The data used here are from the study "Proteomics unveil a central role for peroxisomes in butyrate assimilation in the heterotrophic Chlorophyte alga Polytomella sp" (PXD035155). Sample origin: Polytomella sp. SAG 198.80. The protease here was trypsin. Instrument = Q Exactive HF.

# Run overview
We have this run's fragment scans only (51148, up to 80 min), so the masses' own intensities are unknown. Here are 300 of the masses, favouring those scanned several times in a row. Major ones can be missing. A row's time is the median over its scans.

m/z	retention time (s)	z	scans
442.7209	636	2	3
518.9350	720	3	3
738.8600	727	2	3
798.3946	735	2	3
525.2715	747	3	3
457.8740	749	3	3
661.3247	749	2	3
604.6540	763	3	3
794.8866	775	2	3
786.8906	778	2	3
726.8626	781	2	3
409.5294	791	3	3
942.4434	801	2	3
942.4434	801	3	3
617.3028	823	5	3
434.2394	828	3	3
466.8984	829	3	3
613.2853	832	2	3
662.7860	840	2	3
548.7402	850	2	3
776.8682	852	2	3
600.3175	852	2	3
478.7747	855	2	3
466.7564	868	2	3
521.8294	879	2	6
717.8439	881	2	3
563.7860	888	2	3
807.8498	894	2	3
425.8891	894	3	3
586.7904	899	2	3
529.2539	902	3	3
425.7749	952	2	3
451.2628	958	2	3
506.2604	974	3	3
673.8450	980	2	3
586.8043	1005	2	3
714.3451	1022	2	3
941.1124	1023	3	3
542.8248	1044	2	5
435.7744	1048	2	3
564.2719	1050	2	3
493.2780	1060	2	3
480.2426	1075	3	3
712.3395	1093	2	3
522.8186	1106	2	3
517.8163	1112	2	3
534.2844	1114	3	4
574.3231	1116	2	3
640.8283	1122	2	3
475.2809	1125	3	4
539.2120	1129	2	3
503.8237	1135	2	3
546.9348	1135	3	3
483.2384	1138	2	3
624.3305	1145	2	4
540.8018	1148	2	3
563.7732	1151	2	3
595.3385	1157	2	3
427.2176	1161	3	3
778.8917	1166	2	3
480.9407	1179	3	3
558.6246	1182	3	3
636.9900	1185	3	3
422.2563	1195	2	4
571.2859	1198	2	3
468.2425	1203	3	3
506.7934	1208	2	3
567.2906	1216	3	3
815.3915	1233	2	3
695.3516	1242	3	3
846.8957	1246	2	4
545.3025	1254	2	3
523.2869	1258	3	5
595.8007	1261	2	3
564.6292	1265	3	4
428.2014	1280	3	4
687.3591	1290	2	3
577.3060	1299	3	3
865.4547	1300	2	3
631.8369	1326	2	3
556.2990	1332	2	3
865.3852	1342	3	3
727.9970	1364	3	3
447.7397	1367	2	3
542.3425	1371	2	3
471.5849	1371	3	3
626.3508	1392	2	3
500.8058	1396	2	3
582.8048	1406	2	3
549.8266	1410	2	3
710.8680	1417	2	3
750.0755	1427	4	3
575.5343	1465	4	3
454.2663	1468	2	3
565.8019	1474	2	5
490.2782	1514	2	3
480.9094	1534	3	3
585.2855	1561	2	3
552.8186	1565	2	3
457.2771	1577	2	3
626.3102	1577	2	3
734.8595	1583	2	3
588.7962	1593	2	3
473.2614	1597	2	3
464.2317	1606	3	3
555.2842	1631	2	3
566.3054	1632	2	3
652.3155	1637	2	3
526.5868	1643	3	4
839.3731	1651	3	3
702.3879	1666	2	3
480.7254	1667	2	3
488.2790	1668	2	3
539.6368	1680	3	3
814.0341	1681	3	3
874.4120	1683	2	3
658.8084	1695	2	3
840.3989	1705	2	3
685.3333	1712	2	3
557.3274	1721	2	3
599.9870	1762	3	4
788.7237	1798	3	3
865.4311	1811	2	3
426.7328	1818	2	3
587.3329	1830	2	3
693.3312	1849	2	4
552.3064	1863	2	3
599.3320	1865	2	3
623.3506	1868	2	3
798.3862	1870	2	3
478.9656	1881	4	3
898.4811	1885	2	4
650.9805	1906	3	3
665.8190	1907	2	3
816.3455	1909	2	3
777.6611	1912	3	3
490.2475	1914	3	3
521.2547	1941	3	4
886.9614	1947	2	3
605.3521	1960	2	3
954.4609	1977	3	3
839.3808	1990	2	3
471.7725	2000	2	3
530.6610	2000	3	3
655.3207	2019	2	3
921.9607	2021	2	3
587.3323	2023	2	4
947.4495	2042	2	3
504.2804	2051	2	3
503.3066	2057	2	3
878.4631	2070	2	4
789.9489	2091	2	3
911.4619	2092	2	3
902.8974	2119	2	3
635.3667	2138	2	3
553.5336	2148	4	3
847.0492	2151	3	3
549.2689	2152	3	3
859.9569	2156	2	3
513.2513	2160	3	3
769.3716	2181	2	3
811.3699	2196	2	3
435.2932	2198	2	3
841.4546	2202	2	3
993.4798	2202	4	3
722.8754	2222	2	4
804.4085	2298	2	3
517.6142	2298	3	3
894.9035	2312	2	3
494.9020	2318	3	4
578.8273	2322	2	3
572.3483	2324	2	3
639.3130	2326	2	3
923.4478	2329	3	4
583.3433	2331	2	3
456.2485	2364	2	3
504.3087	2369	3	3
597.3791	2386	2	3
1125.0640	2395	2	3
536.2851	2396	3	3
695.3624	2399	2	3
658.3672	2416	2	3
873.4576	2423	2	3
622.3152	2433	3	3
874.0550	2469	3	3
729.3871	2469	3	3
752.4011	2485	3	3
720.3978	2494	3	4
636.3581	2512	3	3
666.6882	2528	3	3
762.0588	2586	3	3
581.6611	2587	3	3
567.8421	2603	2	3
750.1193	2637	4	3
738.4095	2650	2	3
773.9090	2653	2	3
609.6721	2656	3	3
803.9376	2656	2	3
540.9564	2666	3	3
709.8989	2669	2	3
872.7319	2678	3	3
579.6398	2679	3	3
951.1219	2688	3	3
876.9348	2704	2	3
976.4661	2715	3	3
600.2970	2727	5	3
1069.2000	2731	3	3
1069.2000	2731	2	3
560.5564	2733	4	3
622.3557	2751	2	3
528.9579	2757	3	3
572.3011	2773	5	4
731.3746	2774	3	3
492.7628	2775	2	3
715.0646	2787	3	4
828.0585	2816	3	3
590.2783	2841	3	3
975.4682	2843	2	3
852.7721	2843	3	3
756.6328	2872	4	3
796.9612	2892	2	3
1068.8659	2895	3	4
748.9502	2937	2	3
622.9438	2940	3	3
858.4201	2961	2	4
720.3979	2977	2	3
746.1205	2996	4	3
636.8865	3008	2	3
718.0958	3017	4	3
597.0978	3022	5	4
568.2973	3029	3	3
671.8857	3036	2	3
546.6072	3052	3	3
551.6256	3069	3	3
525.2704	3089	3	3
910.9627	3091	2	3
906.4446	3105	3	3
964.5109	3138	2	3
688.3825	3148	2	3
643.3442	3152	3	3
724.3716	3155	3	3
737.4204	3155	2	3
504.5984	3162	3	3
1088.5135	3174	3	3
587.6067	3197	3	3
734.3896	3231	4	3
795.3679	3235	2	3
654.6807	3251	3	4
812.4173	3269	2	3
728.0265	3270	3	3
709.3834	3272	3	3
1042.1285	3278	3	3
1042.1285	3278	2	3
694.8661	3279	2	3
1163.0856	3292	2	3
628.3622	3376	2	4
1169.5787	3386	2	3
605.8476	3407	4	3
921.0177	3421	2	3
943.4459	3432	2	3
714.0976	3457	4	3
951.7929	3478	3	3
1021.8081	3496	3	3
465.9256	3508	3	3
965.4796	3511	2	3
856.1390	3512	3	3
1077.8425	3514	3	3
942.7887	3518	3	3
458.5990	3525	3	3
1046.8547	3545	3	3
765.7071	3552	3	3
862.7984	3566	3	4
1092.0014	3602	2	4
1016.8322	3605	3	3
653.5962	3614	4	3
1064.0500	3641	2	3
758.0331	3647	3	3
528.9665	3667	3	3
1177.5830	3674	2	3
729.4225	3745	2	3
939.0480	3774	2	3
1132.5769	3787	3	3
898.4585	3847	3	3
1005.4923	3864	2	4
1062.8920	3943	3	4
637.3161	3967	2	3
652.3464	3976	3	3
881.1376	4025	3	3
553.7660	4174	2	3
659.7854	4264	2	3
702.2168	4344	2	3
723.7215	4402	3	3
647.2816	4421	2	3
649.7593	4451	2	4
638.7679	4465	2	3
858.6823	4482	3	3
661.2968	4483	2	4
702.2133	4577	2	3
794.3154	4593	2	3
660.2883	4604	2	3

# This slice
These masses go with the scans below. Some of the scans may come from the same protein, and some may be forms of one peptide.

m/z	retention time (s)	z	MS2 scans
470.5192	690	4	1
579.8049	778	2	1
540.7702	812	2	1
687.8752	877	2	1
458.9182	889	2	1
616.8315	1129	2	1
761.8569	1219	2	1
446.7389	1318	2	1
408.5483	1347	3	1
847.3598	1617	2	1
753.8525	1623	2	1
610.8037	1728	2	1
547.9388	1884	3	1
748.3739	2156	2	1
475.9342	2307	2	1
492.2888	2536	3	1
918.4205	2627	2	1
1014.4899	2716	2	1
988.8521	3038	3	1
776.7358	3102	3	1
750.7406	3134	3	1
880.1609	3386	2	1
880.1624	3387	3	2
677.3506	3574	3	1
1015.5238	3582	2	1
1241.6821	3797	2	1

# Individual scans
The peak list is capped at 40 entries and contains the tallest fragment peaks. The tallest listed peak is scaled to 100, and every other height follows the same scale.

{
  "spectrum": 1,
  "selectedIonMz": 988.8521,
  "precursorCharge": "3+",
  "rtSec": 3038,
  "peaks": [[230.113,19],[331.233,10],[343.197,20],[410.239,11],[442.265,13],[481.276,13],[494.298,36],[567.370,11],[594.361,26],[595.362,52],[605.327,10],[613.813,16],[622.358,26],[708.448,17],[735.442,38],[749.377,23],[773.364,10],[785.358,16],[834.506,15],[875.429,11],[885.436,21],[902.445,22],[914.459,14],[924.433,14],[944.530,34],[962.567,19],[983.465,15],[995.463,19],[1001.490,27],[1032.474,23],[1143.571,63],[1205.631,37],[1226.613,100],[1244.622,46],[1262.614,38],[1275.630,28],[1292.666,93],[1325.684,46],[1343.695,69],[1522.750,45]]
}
Candidate: SAALVSDELKETVVTESNEQVLQYLAK
Conf.: near certain
Source protein: Cytokinin riboside 5'-monophosphate phosphoribohydrolase (PPAR00522_LOCUS1084, A0A7S0Y9S3, Polytomella parva)
Fragment annotation: 1226.61 b12-H2O; 1292.67 y11; 1343.70 b13; 1143.57 b11; 1244.62 b12; 1325.68 b13-H2O; 1522.75 y13; 735.44 y6; 1205.63 y10; 494.30 y4; 622.36 y5; 343.20 b4; 230.11 b3; 962.57 y8; 613.81 b12-H2O²⁺; 834.51 y7; 442.27 b5; 331.23 y3; 605.33 y5-NH3; 773.36 b8

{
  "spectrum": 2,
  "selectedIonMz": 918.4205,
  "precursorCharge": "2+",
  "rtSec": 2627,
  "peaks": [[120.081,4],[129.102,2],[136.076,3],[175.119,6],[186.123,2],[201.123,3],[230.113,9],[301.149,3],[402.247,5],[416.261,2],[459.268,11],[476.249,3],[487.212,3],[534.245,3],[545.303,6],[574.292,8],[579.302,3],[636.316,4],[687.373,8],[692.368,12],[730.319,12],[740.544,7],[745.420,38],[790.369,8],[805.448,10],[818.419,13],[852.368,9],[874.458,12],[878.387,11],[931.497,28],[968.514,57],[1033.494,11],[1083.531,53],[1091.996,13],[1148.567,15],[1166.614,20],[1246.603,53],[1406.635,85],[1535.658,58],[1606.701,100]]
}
Candidate: TQAEC[Carbamidomethyl]YDYLFEAAVR
Conf.: near certain
Source protein: Probable methylthioribulose-1-phosphate dehydratase (PPAR00522_LOCUS7023, A0A7S0YHE9, Polytomella parva)
Fragment annotation: 1606.70 y13; 1406.64 y11; 1535.66 y12; 968.51 y8; 1246.60 y10; 1083.53 y9; 692.37 y6; 805.45 y7; 230.11 b2; 175.12 y1; 545.30 y5; 120.08 imm(F); 136.08 imm(Y); 301.15 b3; 476.25 y8-NH3²⁺; 416.26 y4

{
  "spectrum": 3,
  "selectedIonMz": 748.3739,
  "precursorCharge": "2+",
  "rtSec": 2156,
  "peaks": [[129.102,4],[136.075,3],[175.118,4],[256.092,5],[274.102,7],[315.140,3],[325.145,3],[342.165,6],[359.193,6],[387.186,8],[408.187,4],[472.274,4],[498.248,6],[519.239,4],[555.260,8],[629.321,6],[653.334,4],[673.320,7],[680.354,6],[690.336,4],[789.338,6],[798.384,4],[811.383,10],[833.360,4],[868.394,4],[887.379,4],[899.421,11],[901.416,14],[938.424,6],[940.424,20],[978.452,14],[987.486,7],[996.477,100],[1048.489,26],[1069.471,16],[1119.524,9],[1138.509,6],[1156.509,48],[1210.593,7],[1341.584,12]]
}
Candidate: GTDLLPTGSVFTC[Carbamidomethyl]K
Conf.: near certain
Source protein: Cytokinin riboside 5'-monophosphate phosphoribohydrolase (PPAR00522_LOCUS1084, A0A7S0Y9S3, Polytomella parva)
Fragment annotation: 996.48 y9; 978.45 y9-H2O; 899.42 y8; 387.19 b4; 555.26 y4; 274.10 b3; 359.19 a4; 680.35 b7-H2O; 256.09 b3-H2O; 798.38 y7; 408.19 y3; 129.10 y1-H2O

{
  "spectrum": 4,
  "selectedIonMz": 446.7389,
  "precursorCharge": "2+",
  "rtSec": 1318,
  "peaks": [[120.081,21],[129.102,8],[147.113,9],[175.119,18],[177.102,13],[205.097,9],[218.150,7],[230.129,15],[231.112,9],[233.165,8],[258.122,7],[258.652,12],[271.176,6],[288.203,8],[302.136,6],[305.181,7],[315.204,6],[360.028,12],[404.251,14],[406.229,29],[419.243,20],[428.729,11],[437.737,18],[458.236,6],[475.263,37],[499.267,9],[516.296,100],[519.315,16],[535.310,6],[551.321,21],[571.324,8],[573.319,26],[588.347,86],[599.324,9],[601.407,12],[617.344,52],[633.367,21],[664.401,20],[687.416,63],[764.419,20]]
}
Candidate: QFTPMLR
Conf.: near certain
Source protein: Thioredoxin domain-containing protein (PPAR00522_LOCUS5615, A0A7S0UU34, Polytomella parva)
Fragment annotation: 516.30 y4; 617.34 y5; 120.08 imm(F); 419.24 y3; 764.42 y6; 175.12 y1; 437.74 p-H2O²⁺; 258.65 y4²⁺; 499.27 y4-NH3; 288.20 y2; 258.12 b2-H2O; 271.18 y2-NH3

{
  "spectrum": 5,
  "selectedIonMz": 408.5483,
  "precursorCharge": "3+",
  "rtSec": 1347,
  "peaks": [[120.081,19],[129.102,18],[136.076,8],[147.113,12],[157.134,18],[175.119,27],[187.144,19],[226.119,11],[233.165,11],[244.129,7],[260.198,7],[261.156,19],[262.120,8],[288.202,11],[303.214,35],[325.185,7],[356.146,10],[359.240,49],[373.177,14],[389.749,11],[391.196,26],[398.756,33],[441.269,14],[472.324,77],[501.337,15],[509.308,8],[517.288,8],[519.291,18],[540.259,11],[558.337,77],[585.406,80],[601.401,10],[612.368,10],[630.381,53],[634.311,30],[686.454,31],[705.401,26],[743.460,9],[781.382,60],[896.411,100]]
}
Candidate: LTLDFDTN[Deamidated]KR
Conf.: near certain
Source protein: 40S ribosomal protein S17 (PPAR00522_LOCUS21847, A0A7S0VP61, Polytomella parva)
Fragment annotation: 896.41 y7; 781.38 y6; 303.21 y2; 634.31 y5; 175.12 y1; 391.20 y6²⁺; 120.08 imm(F); 187.14 a2; 519.29 y4

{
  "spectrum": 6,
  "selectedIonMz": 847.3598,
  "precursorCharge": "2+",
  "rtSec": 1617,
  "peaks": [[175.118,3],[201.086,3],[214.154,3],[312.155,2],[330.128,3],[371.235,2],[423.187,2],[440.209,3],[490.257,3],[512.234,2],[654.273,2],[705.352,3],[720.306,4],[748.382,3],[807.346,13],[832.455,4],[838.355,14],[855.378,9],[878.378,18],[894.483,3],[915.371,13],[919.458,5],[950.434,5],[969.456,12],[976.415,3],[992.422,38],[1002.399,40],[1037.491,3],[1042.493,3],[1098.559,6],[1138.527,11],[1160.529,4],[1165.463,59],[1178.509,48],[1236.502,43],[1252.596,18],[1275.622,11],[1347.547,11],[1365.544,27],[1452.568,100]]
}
Candidate: AEEWWNASSEAEER
Conf.: near certain
Source protein: Uncharacterized protein (PPAR00522_LOCUS17300, A0A7S0YN40, Polytomella parva)
Fragment annotation: 1178.51 y10; 992.42 y9; 878.38 y8; 838.36 p-H2O²⁺; 807.35 y7; 1347.55 y11-NH3; 720.31 y6; 330.13 b3; 175.12 y1; 201.09 b2

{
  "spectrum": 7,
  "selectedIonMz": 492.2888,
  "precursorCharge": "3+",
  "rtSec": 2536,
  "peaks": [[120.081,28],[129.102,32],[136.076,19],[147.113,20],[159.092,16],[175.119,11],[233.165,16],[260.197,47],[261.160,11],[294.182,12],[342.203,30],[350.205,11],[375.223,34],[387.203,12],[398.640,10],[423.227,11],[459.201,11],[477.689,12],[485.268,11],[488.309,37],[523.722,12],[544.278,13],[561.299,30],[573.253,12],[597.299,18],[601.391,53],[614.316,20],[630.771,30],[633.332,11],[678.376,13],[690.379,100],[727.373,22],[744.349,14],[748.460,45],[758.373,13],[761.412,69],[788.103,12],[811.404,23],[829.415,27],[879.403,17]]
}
Candidate: IQKDELFILDLK
Conf.: near certain
Source protein: Probable methylthioribulose-1-phosphate dehydratase (PPAR00522_LOCUS7023, A0A7S0YHE9, Polytomella parva)
Fragment annotation: 601.39 y5; 260.20 y2; 748.46 y6; 488.31 y4; 375.22 y3; 129.10 y1-H2O; 342.20 internal ILD; 120.08 imm(F); 614.32 b5; 147.11 y1; 485.27 b4

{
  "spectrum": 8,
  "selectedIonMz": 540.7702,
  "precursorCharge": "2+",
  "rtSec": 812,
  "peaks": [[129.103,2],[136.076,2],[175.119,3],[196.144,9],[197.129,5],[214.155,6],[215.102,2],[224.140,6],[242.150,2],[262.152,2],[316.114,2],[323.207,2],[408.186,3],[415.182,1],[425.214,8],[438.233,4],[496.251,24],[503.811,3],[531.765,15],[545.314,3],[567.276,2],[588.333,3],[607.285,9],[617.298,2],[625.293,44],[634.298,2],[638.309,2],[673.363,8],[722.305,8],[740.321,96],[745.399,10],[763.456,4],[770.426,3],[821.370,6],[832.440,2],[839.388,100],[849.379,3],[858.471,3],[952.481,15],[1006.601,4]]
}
Candidate: QLVDEAYSR
Conf.: near certain
Source protein: PPM-type phosphatase domain-containing protein (PPAR00522_LOCUS8103, A0A7S0YI47, Polytomella parva)
Fragment annotation: 839.39 y7; 740.32 y6; 625.29 y5; 496.25 y4; 531.77 p-H2O²⁺; 952.48 y8; 607.29 y5-H2O; 722.31 y6-H2O; 425.21 y3; 214.16 a2; 224.14 b2-H2O; 438.23 b4-H2O; 175.12 y1; 408.19 y3-NH3; 316.11 internal DEA; 215.10 internal VD; 242.15 b2; 136.08 imm(Y); 323.21 b3-H2O; 638.31 b6-H2O; 262.15 y2; 567.28 b5-H2O; 415.18 internal VDEA

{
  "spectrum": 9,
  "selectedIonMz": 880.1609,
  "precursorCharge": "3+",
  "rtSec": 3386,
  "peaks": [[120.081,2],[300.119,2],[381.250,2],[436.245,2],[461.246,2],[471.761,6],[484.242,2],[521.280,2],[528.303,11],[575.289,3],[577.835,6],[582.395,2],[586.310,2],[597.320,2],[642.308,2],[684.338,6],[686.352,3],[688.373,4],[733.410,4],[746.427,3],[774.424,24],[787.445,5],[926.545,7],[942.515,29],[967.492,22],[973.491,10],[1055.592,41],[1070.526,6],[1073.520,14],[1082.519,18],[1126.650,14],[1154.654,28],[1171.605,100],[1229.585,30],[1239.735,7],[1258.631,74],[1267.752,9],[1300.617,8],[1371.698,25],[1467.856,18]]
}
Candidate: RFNVSGIPALVLLSPTGEVLNTNAR
Conf.: near certain
Source protein: Thioredoxin domain-containing protein (PPAR00522_LOCUS5615, A0A7S0UU34, Polytomella parva)
Fragment annotation: 1171.61 y11; 1258.63 y12; 1055.59 b10; 942.52 b9; 1154.65 b11; 1371.70 y13; 774.42 b7; 1467.86 b14; 528.30 b10²⁺; 973.49 y9; 1267.75 b12; 471.76 b9²⁺; 577.84 b11²⁺; 787.45 y7; 688.37 y6; 575.29 y5; 746.43 a7; 686.35 y13²⁺; 436.25 b8²⁺; 484.24 internal PTGEV; 597.32 internal PTGEVL; 586.31 y11²⁺; 461.25 y4; 381.25 internal PALV; 120.08 imm(F)

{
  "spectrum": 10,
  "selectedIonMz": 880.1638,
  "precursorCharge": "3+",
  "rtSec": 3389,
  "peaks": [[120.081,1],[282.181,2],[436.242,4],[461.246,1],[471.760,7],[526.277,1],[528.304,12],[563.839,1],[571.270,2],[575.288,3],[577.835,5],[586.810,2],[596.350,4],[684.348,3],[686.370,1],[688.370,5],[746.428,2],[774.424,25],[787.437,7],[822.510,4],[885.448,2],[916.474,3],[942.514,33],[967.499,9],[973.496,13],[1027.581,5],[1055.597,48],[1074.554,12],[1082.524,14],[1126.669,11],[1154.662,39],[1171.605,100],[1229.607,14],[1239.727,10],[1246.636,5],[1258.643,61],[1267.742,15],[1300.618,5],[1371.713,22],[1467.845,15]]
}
Same precursor as scan 9 and at about the same time. Shared peaks include scan 9's y4, y5, y6, y7, y9, y11, y12 and y13.
Candidate: RFNVSGIPALVLLSPTGEVLNTNAR
Conf.: near certain
Source protein: Thioredoxin domain-containing protein (PPAR00522_LOCUS5615, A0A7S0UU34, Polytomella parva)
Fragment annotation: 1171.61 y11; 1258.64 y12; 1055.60 b10; 1154.66 b11; 942.51 b9; 774.42 b7; 1371.71 y13; 1467.85 b14; 1267.74 b12; 973.50 y9; 528.30 b10²⁺; 1074.55 y10; 1126.67 a11; 471.76 b9²⁺; 787.44 y7; 577.84 b11²⁺; 688.37 y6; 436.24 b8²⁺; 916.47 y8; 575.29 y5; 746.43 a7; 282.18 internal IPA; 461.25 y4; 686.37 y13²⁺; 120.08 imm(F)

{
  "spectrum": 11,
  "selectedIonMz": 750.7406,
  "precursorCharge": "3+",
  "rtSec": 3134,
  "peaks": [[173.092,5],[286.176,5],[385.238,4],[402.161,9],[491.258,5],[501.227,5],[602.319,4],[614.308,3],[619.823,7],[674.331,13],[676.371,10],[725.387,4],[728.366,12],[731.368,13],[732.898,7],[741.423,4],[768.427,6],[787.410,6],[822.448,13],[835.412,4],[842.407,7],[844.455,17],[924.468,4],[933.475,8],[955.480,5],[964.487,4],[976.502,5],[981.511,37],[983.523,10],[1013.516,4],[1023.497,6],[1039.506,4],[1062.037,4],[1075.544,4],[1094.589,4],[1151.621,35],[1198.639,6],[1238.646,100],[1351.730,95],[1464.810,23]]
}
Candidate: TAIVDTNAIISGLHLENLAER
Conf.: near certain
Source protein: PIN domain-containing protein (PPAR00522_LOCUS3905, A0A7S0YFH1, Polytomella parva)
Fragment annotation: 1238.65 y11; 1351.73 y12; 981.51 y8; 1151.62 y10; 1464.81 y13; 844.46 y7; 731.37 y6; 676.37 y12²⁺; 402.16 internal DTNA; 933.48 y17²⁺; 619.82 y11²⁺; 732.90 y13²⁺; 768.43 y14²⁺; 286.18 b3; 173.09 b2; 491.26 y8²⁺; 964.49 y8-NH3; 924.47 y17-H2O²⁺; 602.32 y5; 1094.59 y9; 385.24 b4

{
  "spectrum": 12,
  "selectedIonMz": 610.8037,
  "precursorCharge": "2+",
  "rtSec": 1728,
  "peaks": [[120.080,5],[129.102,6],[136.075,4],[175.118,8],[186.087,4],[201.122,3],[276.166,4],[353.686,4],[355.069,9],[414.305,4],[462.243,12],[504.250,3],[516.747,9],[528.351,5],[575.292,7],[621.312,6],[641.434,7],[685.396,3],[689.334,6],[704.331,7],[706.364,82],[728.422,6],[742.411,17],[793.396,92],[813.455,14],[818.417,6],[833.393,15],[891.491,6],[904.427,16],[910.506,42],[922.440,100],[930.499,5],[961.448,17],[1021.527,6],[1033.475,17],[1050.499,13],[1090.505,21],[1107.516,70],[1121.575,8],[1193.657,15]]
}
Candidate: LGQESPFWTR
Conf.: near certain
Source protein: Cytokinin riboside 5'-monophosphate phosphoribohydrolase (PPAR00522_LOCUS1084, A0A7S0Y9S3, Polytomella parva)
Fragment annotation: 922.44 y7; 793.40 y6; 706.36 y5; 1107.52 y9; 1033.48 y8-NH3; 904.43 y7-H2O; 1050.50 y8; 462.24 y3; 516.75 y8-H2O²⁺; 175.12 y1; 689.33 y5-NH3; 120.08 imm(F); 276.17 y2; 353.69 y5²⁺; 186.09 internal GQ

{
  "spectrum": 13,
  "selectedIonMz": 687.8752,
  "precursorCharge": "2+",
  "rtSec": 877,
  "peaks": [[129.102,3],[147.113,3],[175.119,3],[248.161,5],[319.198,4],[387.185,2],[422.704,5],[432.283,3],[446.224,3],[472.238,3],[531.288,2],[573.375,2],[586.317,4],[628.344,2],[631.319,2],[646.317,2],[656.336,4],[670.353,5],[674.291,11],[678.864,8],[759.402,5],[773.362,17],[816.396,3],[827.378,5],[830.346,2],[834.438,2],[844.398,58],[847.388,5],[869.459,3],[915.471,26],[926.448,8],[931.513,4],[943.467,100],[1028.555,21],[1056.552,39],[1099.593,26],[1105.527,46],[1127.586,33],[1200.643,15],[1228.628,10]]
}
Candidate: RVC[Carbamidomethyl]EEVAVIATK
Conf.: near certain
Source protein: 40S ribosomal protein S17 (PPAR00522_LOCUS21847, A0A7S0VP61, Polytomella parva)
Fragment annotation: 943.47 b8; 844.40 b7; 1056.55 b9; 1127.59 b10; 1099.59 a10; 915.47 a8; 1028.56 a9; 773.36 b6; 1200.64 a11; 674.29 b5; 1228.63 b11; 926.45 b8-NH3; 678.86 p-H2O²⁺; 422.70 b7²⁺; 248.16 y2; 827.38 b7-NH3; 319.20 y3; 432.28 y4; 472.24 b8²⁺; 129.10 y1-H2O; 147.11 y1; 387.19 b6²⁺

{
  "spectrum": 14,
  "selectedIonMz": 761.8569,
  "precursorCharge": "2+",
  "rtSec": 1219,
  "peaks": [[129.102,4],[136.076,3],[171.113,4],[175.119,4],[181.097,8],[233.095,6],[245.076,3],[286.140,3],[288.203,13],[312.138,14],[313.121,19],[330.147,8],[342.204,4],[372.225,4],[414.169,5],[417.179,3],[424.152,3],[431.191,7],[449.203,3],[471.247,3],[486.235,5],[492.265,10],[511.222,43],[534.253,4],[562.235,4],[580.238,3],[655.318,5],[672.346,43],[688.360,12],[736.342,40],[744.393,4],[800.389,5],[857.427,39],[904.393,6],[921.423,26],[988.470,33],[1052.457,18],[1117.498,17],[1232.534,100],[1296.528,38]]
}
Candidate: LIDEMGQPM[Oxidation]GPYR
Conf.: near certain
Source protein: PPM-type phosphatase domain-containing protein (PPAR00522_LOCUS8103, A0A7S0YI47, Polytomella parva)
Fragment annotation: 1232.53 y11-CH4SO; 672.35 y6-CH4SO; 736.34 y6; 857.43 y8-CH4SO; 1296.53 y11; 988.47 y9-CH4SO; 921.42 y8; 1052.46 y9; 492.27 y4; 904.39 y8-NH3; 562.24 internal PM[Oxidation]GPY; 175.12 y1; 342.20 b3; 136.08 imm(Y); 471.25 b4

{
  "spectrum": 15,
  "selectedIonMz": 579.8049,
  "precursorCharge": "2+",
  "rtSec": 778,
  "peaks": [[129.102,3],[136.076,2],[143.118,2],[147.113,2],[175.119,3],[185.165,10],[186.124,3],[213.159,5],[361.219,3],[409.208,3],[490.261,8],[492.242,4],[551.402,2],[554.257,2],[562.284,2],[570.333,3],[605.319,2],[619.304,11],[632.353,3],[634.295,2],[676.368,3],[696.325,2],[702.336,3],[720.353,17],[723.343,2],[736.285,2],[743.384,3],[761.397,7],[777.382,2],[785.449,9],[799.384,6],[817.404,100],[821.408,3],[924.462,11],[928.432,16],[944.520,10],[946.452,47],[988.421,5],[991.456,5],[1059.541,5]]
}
Candidate: VLEPTEESVR
Conf.: near certain
Source protein: PIN domain-containing protein (PPAR00522_LOCUS3905, A0A7S0YFH1, Polytomella parva)
Fragment annotation: 817.40 y7; 946.45 y8; 720.35 y6; 928.43 y8-H2O; 619.30 y5; 185.17 a2; 490.26 y4; 213.16 b2; 1059.54 y9; 409.21 y7²⁺; 361.22 y3; 175.12 y1; 702.34 y6-H2O

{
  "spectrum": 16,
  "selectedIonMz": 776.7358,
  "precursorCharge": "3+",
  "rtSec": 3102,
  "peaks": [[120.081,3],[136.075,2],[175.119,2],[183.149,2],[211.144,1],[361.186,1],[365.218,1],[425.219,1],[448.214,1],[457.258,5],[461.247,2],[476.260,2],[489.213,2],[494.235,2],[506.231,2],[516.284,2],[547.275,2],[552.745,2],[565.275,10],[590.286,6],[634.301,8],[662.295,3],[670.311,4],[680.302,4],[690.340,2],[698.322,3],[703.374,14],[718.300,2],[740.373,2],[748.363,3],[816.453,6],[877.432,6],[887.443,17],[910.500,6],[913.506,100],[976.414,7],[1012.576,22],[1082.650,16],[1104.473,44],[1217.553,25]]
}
Candidate: GLEGHGFYDQLVVPIIENTAR
Conf.: near certain
Source protein: Probable methylthioribulose-1-phosphate dehydratase (PPAR00522_LOCUS7023, A0A7S0YHE9, Polytomella parva)
Fragment annotation: 913.51 y8; 1104.47 b10; 1217.55 b11; 1012.58 y9; 703.37 y6; 976.41 b9; 816.45 y7; 590.29 y5; 457.26 y8²⁺; 698.32 b7; 120.08 imm(F); 748.36 b14-NH3²⁺; 136.08 imm(Y); 494.24 b5; 175.12 y1; 552.75 b10²⁺; 461.25 y4; 183.15 internal PI-CO; 211.14 internal PI

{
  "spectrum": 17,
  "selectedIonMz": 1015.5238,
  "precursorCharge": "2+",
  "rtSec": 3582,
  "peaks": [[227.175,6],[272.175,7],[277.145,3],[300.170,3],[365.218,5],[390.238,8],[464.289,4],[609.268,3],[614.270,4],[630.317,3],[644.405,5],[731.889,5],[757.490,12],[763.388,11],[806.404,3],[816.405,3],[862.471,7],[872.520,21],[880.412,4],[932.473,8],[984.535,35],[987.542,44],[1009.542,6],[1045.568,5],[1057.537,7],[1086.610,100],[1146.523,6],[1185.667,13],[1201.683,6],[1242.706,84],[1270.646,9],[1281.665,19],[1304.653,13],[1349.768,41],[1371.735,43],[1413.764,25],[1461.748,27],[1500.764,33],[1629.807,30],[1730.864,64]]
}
Candidate: WLTEEEGVVDDITAVVVR
Conf.: near certain
Source protein: PPM-type phosphatase domain-containing protein (PPAR00522_LOCUS8103, A0A7S0YI47, Polytomella parva)
Fragment annotation: 1086.61 y10; 1242.71 y12; 1730.86 y16; 987.54 y9; 1371.74 y13; 1500.76 y14; 1629.81 y15; 872.52 y8; 1185.67 y11; 757.49 y7; 272.18 a2; 644.41 y6; 806.40 y15-H2O²⁺; 300.17 b2

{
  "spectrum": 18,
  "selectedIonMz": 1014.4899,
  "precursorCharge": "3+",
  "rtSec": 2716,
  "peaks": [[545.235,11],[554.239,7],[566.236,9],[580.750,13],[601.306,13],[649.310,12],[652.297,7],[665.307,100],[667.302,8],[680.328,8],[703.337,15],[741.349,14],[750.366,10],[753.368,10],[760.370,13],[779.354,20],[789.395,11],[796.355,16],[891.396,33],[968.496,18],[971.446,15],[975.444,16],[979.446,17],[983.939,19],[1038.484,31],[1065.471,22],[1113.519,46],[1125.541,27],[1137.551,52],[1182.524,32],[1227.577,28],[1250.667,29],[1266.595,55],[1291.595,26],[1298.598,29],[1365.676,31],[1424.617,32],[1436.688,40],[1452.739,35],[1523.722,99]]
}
Candidate: RM[Oxidation]DFVPEESALNLSAVEVDKDTMAMVK
Conf.: very likely
Source protein: 40S ribosomal protein S17 (PPAR00522_LOCUS21847, A0A7S0VP61, Polytomella parva)
Fragment annotation: 665.31 b5; 1523.72 y14; 1266.60 y11; 1137.55 y10; 1436.69 y13; 891.40 b7; 1038.48 y9; 1365.68 y12; 1291.60 b11; 703.34 b12²⁺; 580.75 b10-H2O²⁺; 601.31 b5-CH4SO; 545.24 b9-H2O²⁺; 753.37 y14-H2O²⁺; 566.24 b4; 554.24 b9²⁺

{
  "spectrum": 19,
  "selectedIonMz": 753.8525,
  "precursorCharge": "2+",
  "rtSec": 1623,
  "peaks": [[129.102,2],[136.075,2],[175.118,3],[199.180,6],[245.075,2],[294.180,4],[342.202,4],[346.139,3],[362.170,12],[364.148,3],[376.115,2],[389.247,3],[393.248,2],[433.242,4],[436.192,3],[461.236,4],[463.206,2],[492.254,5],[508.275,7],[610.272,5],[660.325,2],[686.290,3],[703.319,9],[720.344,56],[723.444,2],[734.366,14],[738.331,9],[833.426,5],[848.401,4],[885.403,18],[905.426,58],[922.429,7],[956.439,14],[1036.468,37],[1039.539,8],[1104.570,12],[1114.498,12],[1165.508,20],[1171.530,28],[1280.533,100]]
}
Compared with scan 14, this peptide measures about 16.01 Da lighter. Recurring here: scan 14's b3, y1 and y4. Shifted by that mass: that scan's y6 to 720.34, y8 to 905.43, y9 to 1036.47, y11 to 1280.53.
Candidate: LIDEMGQPMGPYR
Conf.: very likely
Source protein: PPM-type phosphatase domain-containing protein (PPAR00522_LOCUS8103, A0A7S0YI47, Polytomella parva)
Fragment annotation: 1280.53 y11; 905.43 y8; 720.34 y6; 1036.47 y9; 1165.51 y10; 703.32 y6-NH3; 199.18 a2; 492.25 y4; 848.40 y7; 342.20 b3; 175.12 y1; 136.08 imm(Y); 245.08 internal DE; 376.12 internal DEM

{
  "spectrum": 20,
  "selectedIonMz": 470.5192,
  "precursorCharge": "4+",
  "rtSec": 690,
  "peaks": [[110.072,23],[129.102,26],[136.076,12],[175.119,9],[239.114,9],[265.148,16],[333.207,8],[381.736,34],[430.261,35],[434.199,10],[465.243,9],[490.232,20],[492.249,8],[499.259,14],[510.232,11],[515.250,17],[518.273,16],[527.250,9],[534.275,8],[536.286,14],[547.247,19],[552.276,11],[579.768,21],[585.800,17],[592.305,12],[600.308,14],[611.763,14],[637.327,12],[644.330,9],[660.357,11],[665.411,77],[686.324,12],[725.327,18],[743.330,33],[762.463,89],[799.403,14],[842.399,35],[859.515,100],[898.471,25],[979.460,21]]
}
Candidate: GDIIHTPSAKPPPARPPK
Conf.: very likely
Source protein: Probable methylthioribulose-1-phosphate dehydratase (PPAR00522_LOCUS7023, A0A7S0YHE9, Polytomella parva)
Fragment annotation: 859.52 y8; 762.46 y7; 665.41 y6; 430.26 y8²⁺; 381.74 y7²⁺; 129.10 y1-H2O; 110.07 imm(H); 518.27 b5-H2O; 536.29 b5; 637.33 b6; 239.11 internal HT; 333.21 y6²⁺

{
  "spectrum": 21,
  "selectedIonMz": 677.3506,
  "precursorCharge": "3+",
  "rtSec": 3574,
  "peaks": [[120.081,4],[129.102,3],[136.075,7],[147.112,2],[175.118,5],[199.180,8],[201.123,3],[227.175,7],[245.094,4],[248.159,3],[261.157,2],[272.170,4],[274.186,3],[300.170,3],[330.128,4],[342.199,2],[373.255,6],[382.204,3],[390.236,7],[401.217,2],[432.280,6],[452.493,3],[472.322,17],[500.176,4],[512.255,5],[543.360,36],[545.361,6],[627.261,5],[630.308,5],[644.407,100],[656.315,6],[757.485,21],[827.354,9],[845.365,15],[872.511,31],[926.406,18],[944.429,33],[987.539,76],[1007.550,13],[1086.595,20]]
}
Same neutral mass as scan 17, in a different charge state and at about the same time. The peaks in common include scan 17's b2, y6, y7, y8 and y9.
Candidate: WLTEEEGVVDDITAVVVR
Conf.: near certain
Source protein: PPM-type phosphatase domain-containing protein (PPAR00522_LOCUS8103, A0A7S0YI47, Polytomella parva)
Fragment annotation: 644.41 y6; 987.54 y9; 543.36 y5; 944.43 b8; 872.51 y8; 757.49 y7; 472.32 y4; 845.37 b7; 827.35 b7-H2O; 373.26 y3; 512.26 b4-H2O; 175.12 y1; 330.13 internal VDD; 300.17 b2; 274.19 y2; 401.22 b3

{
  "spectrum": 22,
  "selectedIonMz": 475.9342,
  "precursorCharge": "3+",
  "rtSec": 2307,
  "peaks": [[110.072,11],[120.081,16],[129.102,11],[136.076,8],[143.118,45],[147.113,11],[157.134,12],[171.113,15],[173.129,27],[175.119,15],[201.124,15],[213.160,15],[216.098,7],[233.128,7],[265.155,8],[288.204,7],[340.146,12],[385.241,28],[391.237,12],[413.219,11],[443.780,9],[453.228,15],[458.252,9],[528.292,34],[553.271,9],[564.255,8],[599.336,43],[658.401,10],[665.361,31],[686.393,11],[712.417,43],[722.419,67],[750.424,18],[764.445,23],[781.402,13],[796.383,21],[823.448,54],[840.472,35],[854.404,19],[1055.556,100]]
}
Candidate: AVSLSQQIAHMLK
Conf.: near certain
Source protein: Cytokinin riboside 5'-monophosphate phosphoribohydrolase (PPAR00522_LOCUS1084, A0A7S0Y9S3, Polytomella parva)
Fragment annotation: 1055.56 y9; 823.45 y7-NH3; 143.12 a2; 599.34 y5; 712.42 y6; 840.47 y7; 528.29 y4; 173.13 internal SL-CO; 453.23 internal IAHM; 171.11 b2; 201.12 internal SL; 391.24 y3; 340.15 internal AHM; 129.10 y1-H2O; 110.07 imm(H); 147.11 y1; 458.25 b5; 216.10 internal SQ

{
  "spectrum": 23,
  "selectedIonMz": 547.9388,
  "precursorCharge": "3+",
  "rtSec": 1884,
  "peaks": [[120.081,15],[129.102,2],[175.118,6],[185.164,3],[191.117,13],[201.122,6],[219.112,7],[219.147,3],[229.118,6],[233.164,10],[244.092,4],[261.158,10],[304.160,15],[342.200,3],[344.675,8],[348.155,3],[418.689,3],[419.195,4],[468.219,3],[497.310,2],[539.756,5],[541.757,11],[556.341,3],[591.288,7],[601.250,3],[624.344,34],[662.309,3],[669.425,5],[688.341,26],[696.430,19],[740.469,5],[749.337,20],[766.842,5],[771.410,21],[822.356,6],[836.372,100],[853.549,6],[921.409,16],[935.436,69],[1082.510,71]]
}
Candidate: AFEVIFVSSDKDER
Conf.: near certain
Source protein: Thioredoxin domain-containing protein (PPAR00522_LOCUS5615, A0A7S0UU34, Polytomella parva)
Fragment annotation: 836.37 y7; 1082.51 y9; 935.44 y8; 749.34 y6; 304.16 y2; 120.08 imm(F); 191.12 a2; 541.76 y9²⁺; 233.16 internal IF-CO; 261.16 internal IF; 219.11 b2; 229.12 internal EV; 201.12 internal EV-CO; 175.12 y1; 662.31 y5; 348.16 b3; 342.20 internal EVI; 418.69 y7²⁺; 468.22 y8²⁺

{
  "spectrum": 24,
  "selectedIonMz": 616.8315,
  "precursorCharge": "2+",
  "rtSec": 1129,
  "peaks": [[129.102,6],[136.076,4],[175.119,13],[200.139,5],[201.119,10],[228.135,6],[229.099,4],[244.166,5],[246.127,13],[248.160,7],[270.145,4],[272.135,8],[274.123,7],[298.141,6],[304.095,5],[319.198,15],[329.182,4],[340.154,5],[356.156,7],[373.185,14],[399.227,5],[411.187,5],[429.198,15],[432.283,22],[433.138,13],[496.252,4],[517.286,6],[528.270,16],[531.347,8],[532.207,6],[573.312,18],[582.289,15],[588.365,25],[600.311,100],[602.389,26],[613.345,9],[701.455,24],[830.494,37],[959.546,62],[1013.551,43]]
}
Against scan 13, this peptide measures about 142.09 Da lighter. Recurring here: that scan's y2, y3 and y4. Moved by the same mass: that scan's b5 to 532.21 (b4 here).
Candidate: VC[Propionamide]EEVAVIATK
Conf.: likely
Source protein: 40S ribosomal protein S17 (PPAR00522_LOCUS21847, A0A7S0VP61, Polytomella parva), if the peptide is right
Fragment annotation: 959.55 y9; 830.49 y8; 602.39 y6; 701.46 y7; 432.28 y4; 319.20 y3; 429.20 internal EEVA; 246.13 a2; 433.14 internal C[Propionamide]EE; 531.35 y5; 274.12 b2; 248.16 y2; 129.10 y1-H2O; 532.21 b4; 399.23 internal EVAV

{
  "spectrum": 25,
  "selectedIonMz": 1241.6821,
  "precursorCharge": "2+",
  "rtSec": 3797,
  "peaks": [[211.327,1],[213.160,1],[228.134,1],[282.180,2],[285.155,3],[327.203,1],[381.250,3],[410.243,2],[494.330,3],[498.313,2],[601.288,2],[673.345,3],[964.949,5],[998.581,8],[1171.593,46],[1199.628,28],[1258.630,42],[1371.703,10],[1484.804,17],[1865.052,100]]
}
Relative to scan 9, the neutral mass is about 156.11 Da lighter. The peaks in common include scan 9's y11, y12 and y13.
Candidate: FNVSGIPALVLLSPTGEVLNTNAR
Conf.: toss-up
Source protein: Thioredoxin domain-containing protein (PPAR00522_LOCUS5615, A0A7S0UU34, Polytomella parva), if the peptide is right
Fragment annotation: 1865.05 y18; 1171.59 y11; 1258.63 y12; 1484.80 y14; 1371.70 y13; 998.58 b10; 494.33 internal PALVL; 381.25 internal PALV; 601.29 b6-NH3; 282.18 internal IPA; 228.13 internal LN; 213.16 internal LV; 327.20 internal VLN

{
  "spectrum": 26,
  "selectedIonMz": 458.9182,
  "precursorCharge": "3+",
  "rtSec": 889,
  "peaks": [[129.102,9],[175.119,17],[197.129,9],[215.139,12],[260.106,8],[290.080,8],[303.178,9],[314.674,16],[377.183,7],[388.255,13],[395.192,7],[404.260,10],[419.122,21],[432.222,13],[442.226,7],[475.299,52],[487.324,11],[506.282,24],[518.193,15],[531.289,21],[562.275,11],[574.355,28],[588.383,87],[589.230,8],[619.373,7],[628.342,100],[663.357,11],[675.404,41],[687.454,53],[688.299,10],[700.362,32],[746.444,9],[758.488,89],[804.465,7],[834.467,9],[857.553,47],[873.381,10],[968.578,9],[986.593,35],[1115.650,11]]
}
Candidate: VC[Carbamidomethyl]EEVAVIATKR
Conf.: near certain
Source protein: 40S ribosomal protein S17 (PPAR00522_LOCUS21847, A0A7S0VP61, Polytomella parva)
Fragment annotation: 758.49 y7; 588.38 y5; 687.45 y6; 475.30 y4; 857.55 y8; 986.59 y9; 419.12 internal C[Carbamidomethyl]EE; 175.12 y1; 518.19 b4; 1115.65 y10; 688.30 b6; 404.26 y3; 968.58 y9-H2O; 260.11 b2; 290.08 internal C[Carbamidomethyl]E

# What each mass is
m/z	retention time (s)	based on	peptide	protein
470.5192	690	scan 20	GDIIHTPSAKPPPARPPK	Probable methylthioribulose-1-phosphate dehydratase (A0A7S0YHE9)
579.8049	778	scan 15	VLEPTEESVR	PIN domain-containing protein (A0A7S0YFH1)
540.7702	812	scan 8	QLVDEAYSR	PPM-type phosphatase domain-containing protein (A0A7S0YI47)
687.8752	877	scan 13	RVC[Carbamidomethyl]EEVAVIATK	40S ribosomal protein S17 (A0A7S0VP61)
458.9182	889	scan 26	VC[Carbamidomethyl]EEVAVIATKR	40S ribosomal protein S17 (A0A7S0VP61)
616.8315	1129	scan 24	VC[Propionamide]EEVAVIATK (uncertain)	40S ribosomal protein S17 (A0A7S0VP61), if the peptide is right
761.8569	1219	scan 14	LIDEMGQPM[Oxidation]GPYR	PPM-type phosphatase domain-containing protein (A0A7S0YI47)
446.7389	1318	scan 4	QFTPMLR	Thioredoxin domain-containing protein (A0A7S0UU34)
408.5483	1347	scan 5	LTLDFDTN[Deamidated]KR	40S ribosomal protein S17 (A0A7S0VP61)
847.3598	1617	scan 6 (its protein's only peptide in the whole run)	AEEWWNASSEAEER	Uncharacterized protein (A0A7S0YN40) (rests on one peptide)
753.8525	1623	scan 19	LIDEMGQPMGPYR	PPM-type phosphatase domain-containing protein (A0A7S0YI47)
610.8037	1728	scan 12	LGQESPFWTR	Cytokinin riboside 5'-monophosphate phosphoribohydrolase (A0A7S0Y9S3)
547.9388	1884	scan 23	AFEVIFVSSDKDER	Thioredoxin domain-containing protein (A0A7S0UU34)
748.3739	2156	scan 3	GTDLLPTGSVFTC[Carbamidomethyl]K	Cytokinin riboside 5'-monophosphate phosphoribohydrolase (A0A7S0Y9S3)
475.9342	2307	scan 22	AVSLSQQIAHMLK	Cytokinin riboside 5'-monophosphate phosphoribohydrolase (A0A7S0Y9S3)
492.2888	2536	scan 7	IQKDELFILDLK	Probable methylthioribulose-1-phosphate dehydratase (A0A7S0YHE9)
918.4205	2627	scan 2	TQAEC[Carbamidomethyl]YDYLFEAAVR	Probable methylthioribulose-1-phosphate dehydratase (A0A7S0YHE9)
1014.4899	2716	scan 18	RM[Oxidation]DFVPEESALNLSAVEVDKDTMAMVK	40S ribosomal protein S17 (A0A7S0VP61)
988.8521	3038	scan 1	SAALVSDELKETVVTESNEQVLQYLAK	Cytokinin riboside 5'-monophosphate phosphoribohydrolase (A0A7S0Y9S3)
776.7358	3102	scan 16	GLEGHGFYDQLVVPIIENTAR	Probable methylthioribulose-1-phosphate dehydratase (A0A7S0YHE9)
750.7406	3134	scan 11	TAIVDTNAIISGLHLENLAER	PIN domain-containing protein (A0A7S0YFH1)
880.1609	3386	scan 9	RFNVSGIPALVLLSPTGEVLNTNAR	Thioredoxin domain-containing protein (A0A7S0UU34)
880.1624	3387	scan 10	RFNVSGIPALVLLSPTGEVLNTNAR	Thioredoxin domain-containing protein (A0A7S0UU34)
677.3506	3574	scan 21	WLTEEEGVVDDITAVVVR	PPM-type phosphatase domain-containing protein (A0A7S0YI47)
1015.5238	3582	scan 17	WLTEEEGVVDDITAVVVR	PPM-type phosphatase domain-containing protein (A0A7S0YI47)
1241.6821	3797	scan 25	FNVSGIPALVLLSPTGEVLNTNAR (uncertain)	Thioredoxin domain-containing protein (A0A7S0UU34), if the peptide is right

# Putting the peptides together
- Scans 1, 3, 12 and 22: 4 peptides of Cytokinin riboside 5'-monophosphate phosphoribohydrolase (PPAR00522_LOCUS1084, A0A7S0Y9S3, Polytomella parva). These scans cover residues 112-134, 179-192 and 271-297 of its 361 residues.
- Scans 2, 7, 16 and 20: 4 peptides of Probable methylthioribulose-1-phosphate dehydratase (PPAR00522_LOCUS7023, A0A7S0YHE9, Polytomella parva). These scans cover residues 52-81, 132-152 and 192-206 of its 548 residues.
- Scans 4, 9, 10 and 23: 3 peptides of Thioredoxin domain-containing protein (PPAR00522_LOCUS5615, A0A7S0UU34, Polytomella parva). These scans cover residues 54-60, 72-85 and 113-137 of its 198 residues. Scan 25 may belong here too.
- Scans 5, 13, 18 and 26: 4 peptides of 40S ribosomal protein S17 (PPAR00522_LOCUS21847, A0A7S0VP61, Polytomella parva). These scans cover residues 24-45 and 81-107 of its 130 residues. Scan 24 may belong here too.
- Scans 8, 14, 17, 19 and 21: 3 peptides of PPM-type phosphatase domain-containing protein (PPAR00522_LOCUS8103, A0A7S0YI47, Polytomella parva). These scans cover residues 313-325 and 402-428 of its 438 residues.
- Scans 11 and 15: 2 peptides of PIN domain-containing protein (PPAR00522_LOCUS3905, A0A7S0YFH1, Polytomella parva). These scans cover residues 30-50 and 79-88 of its 320 residues.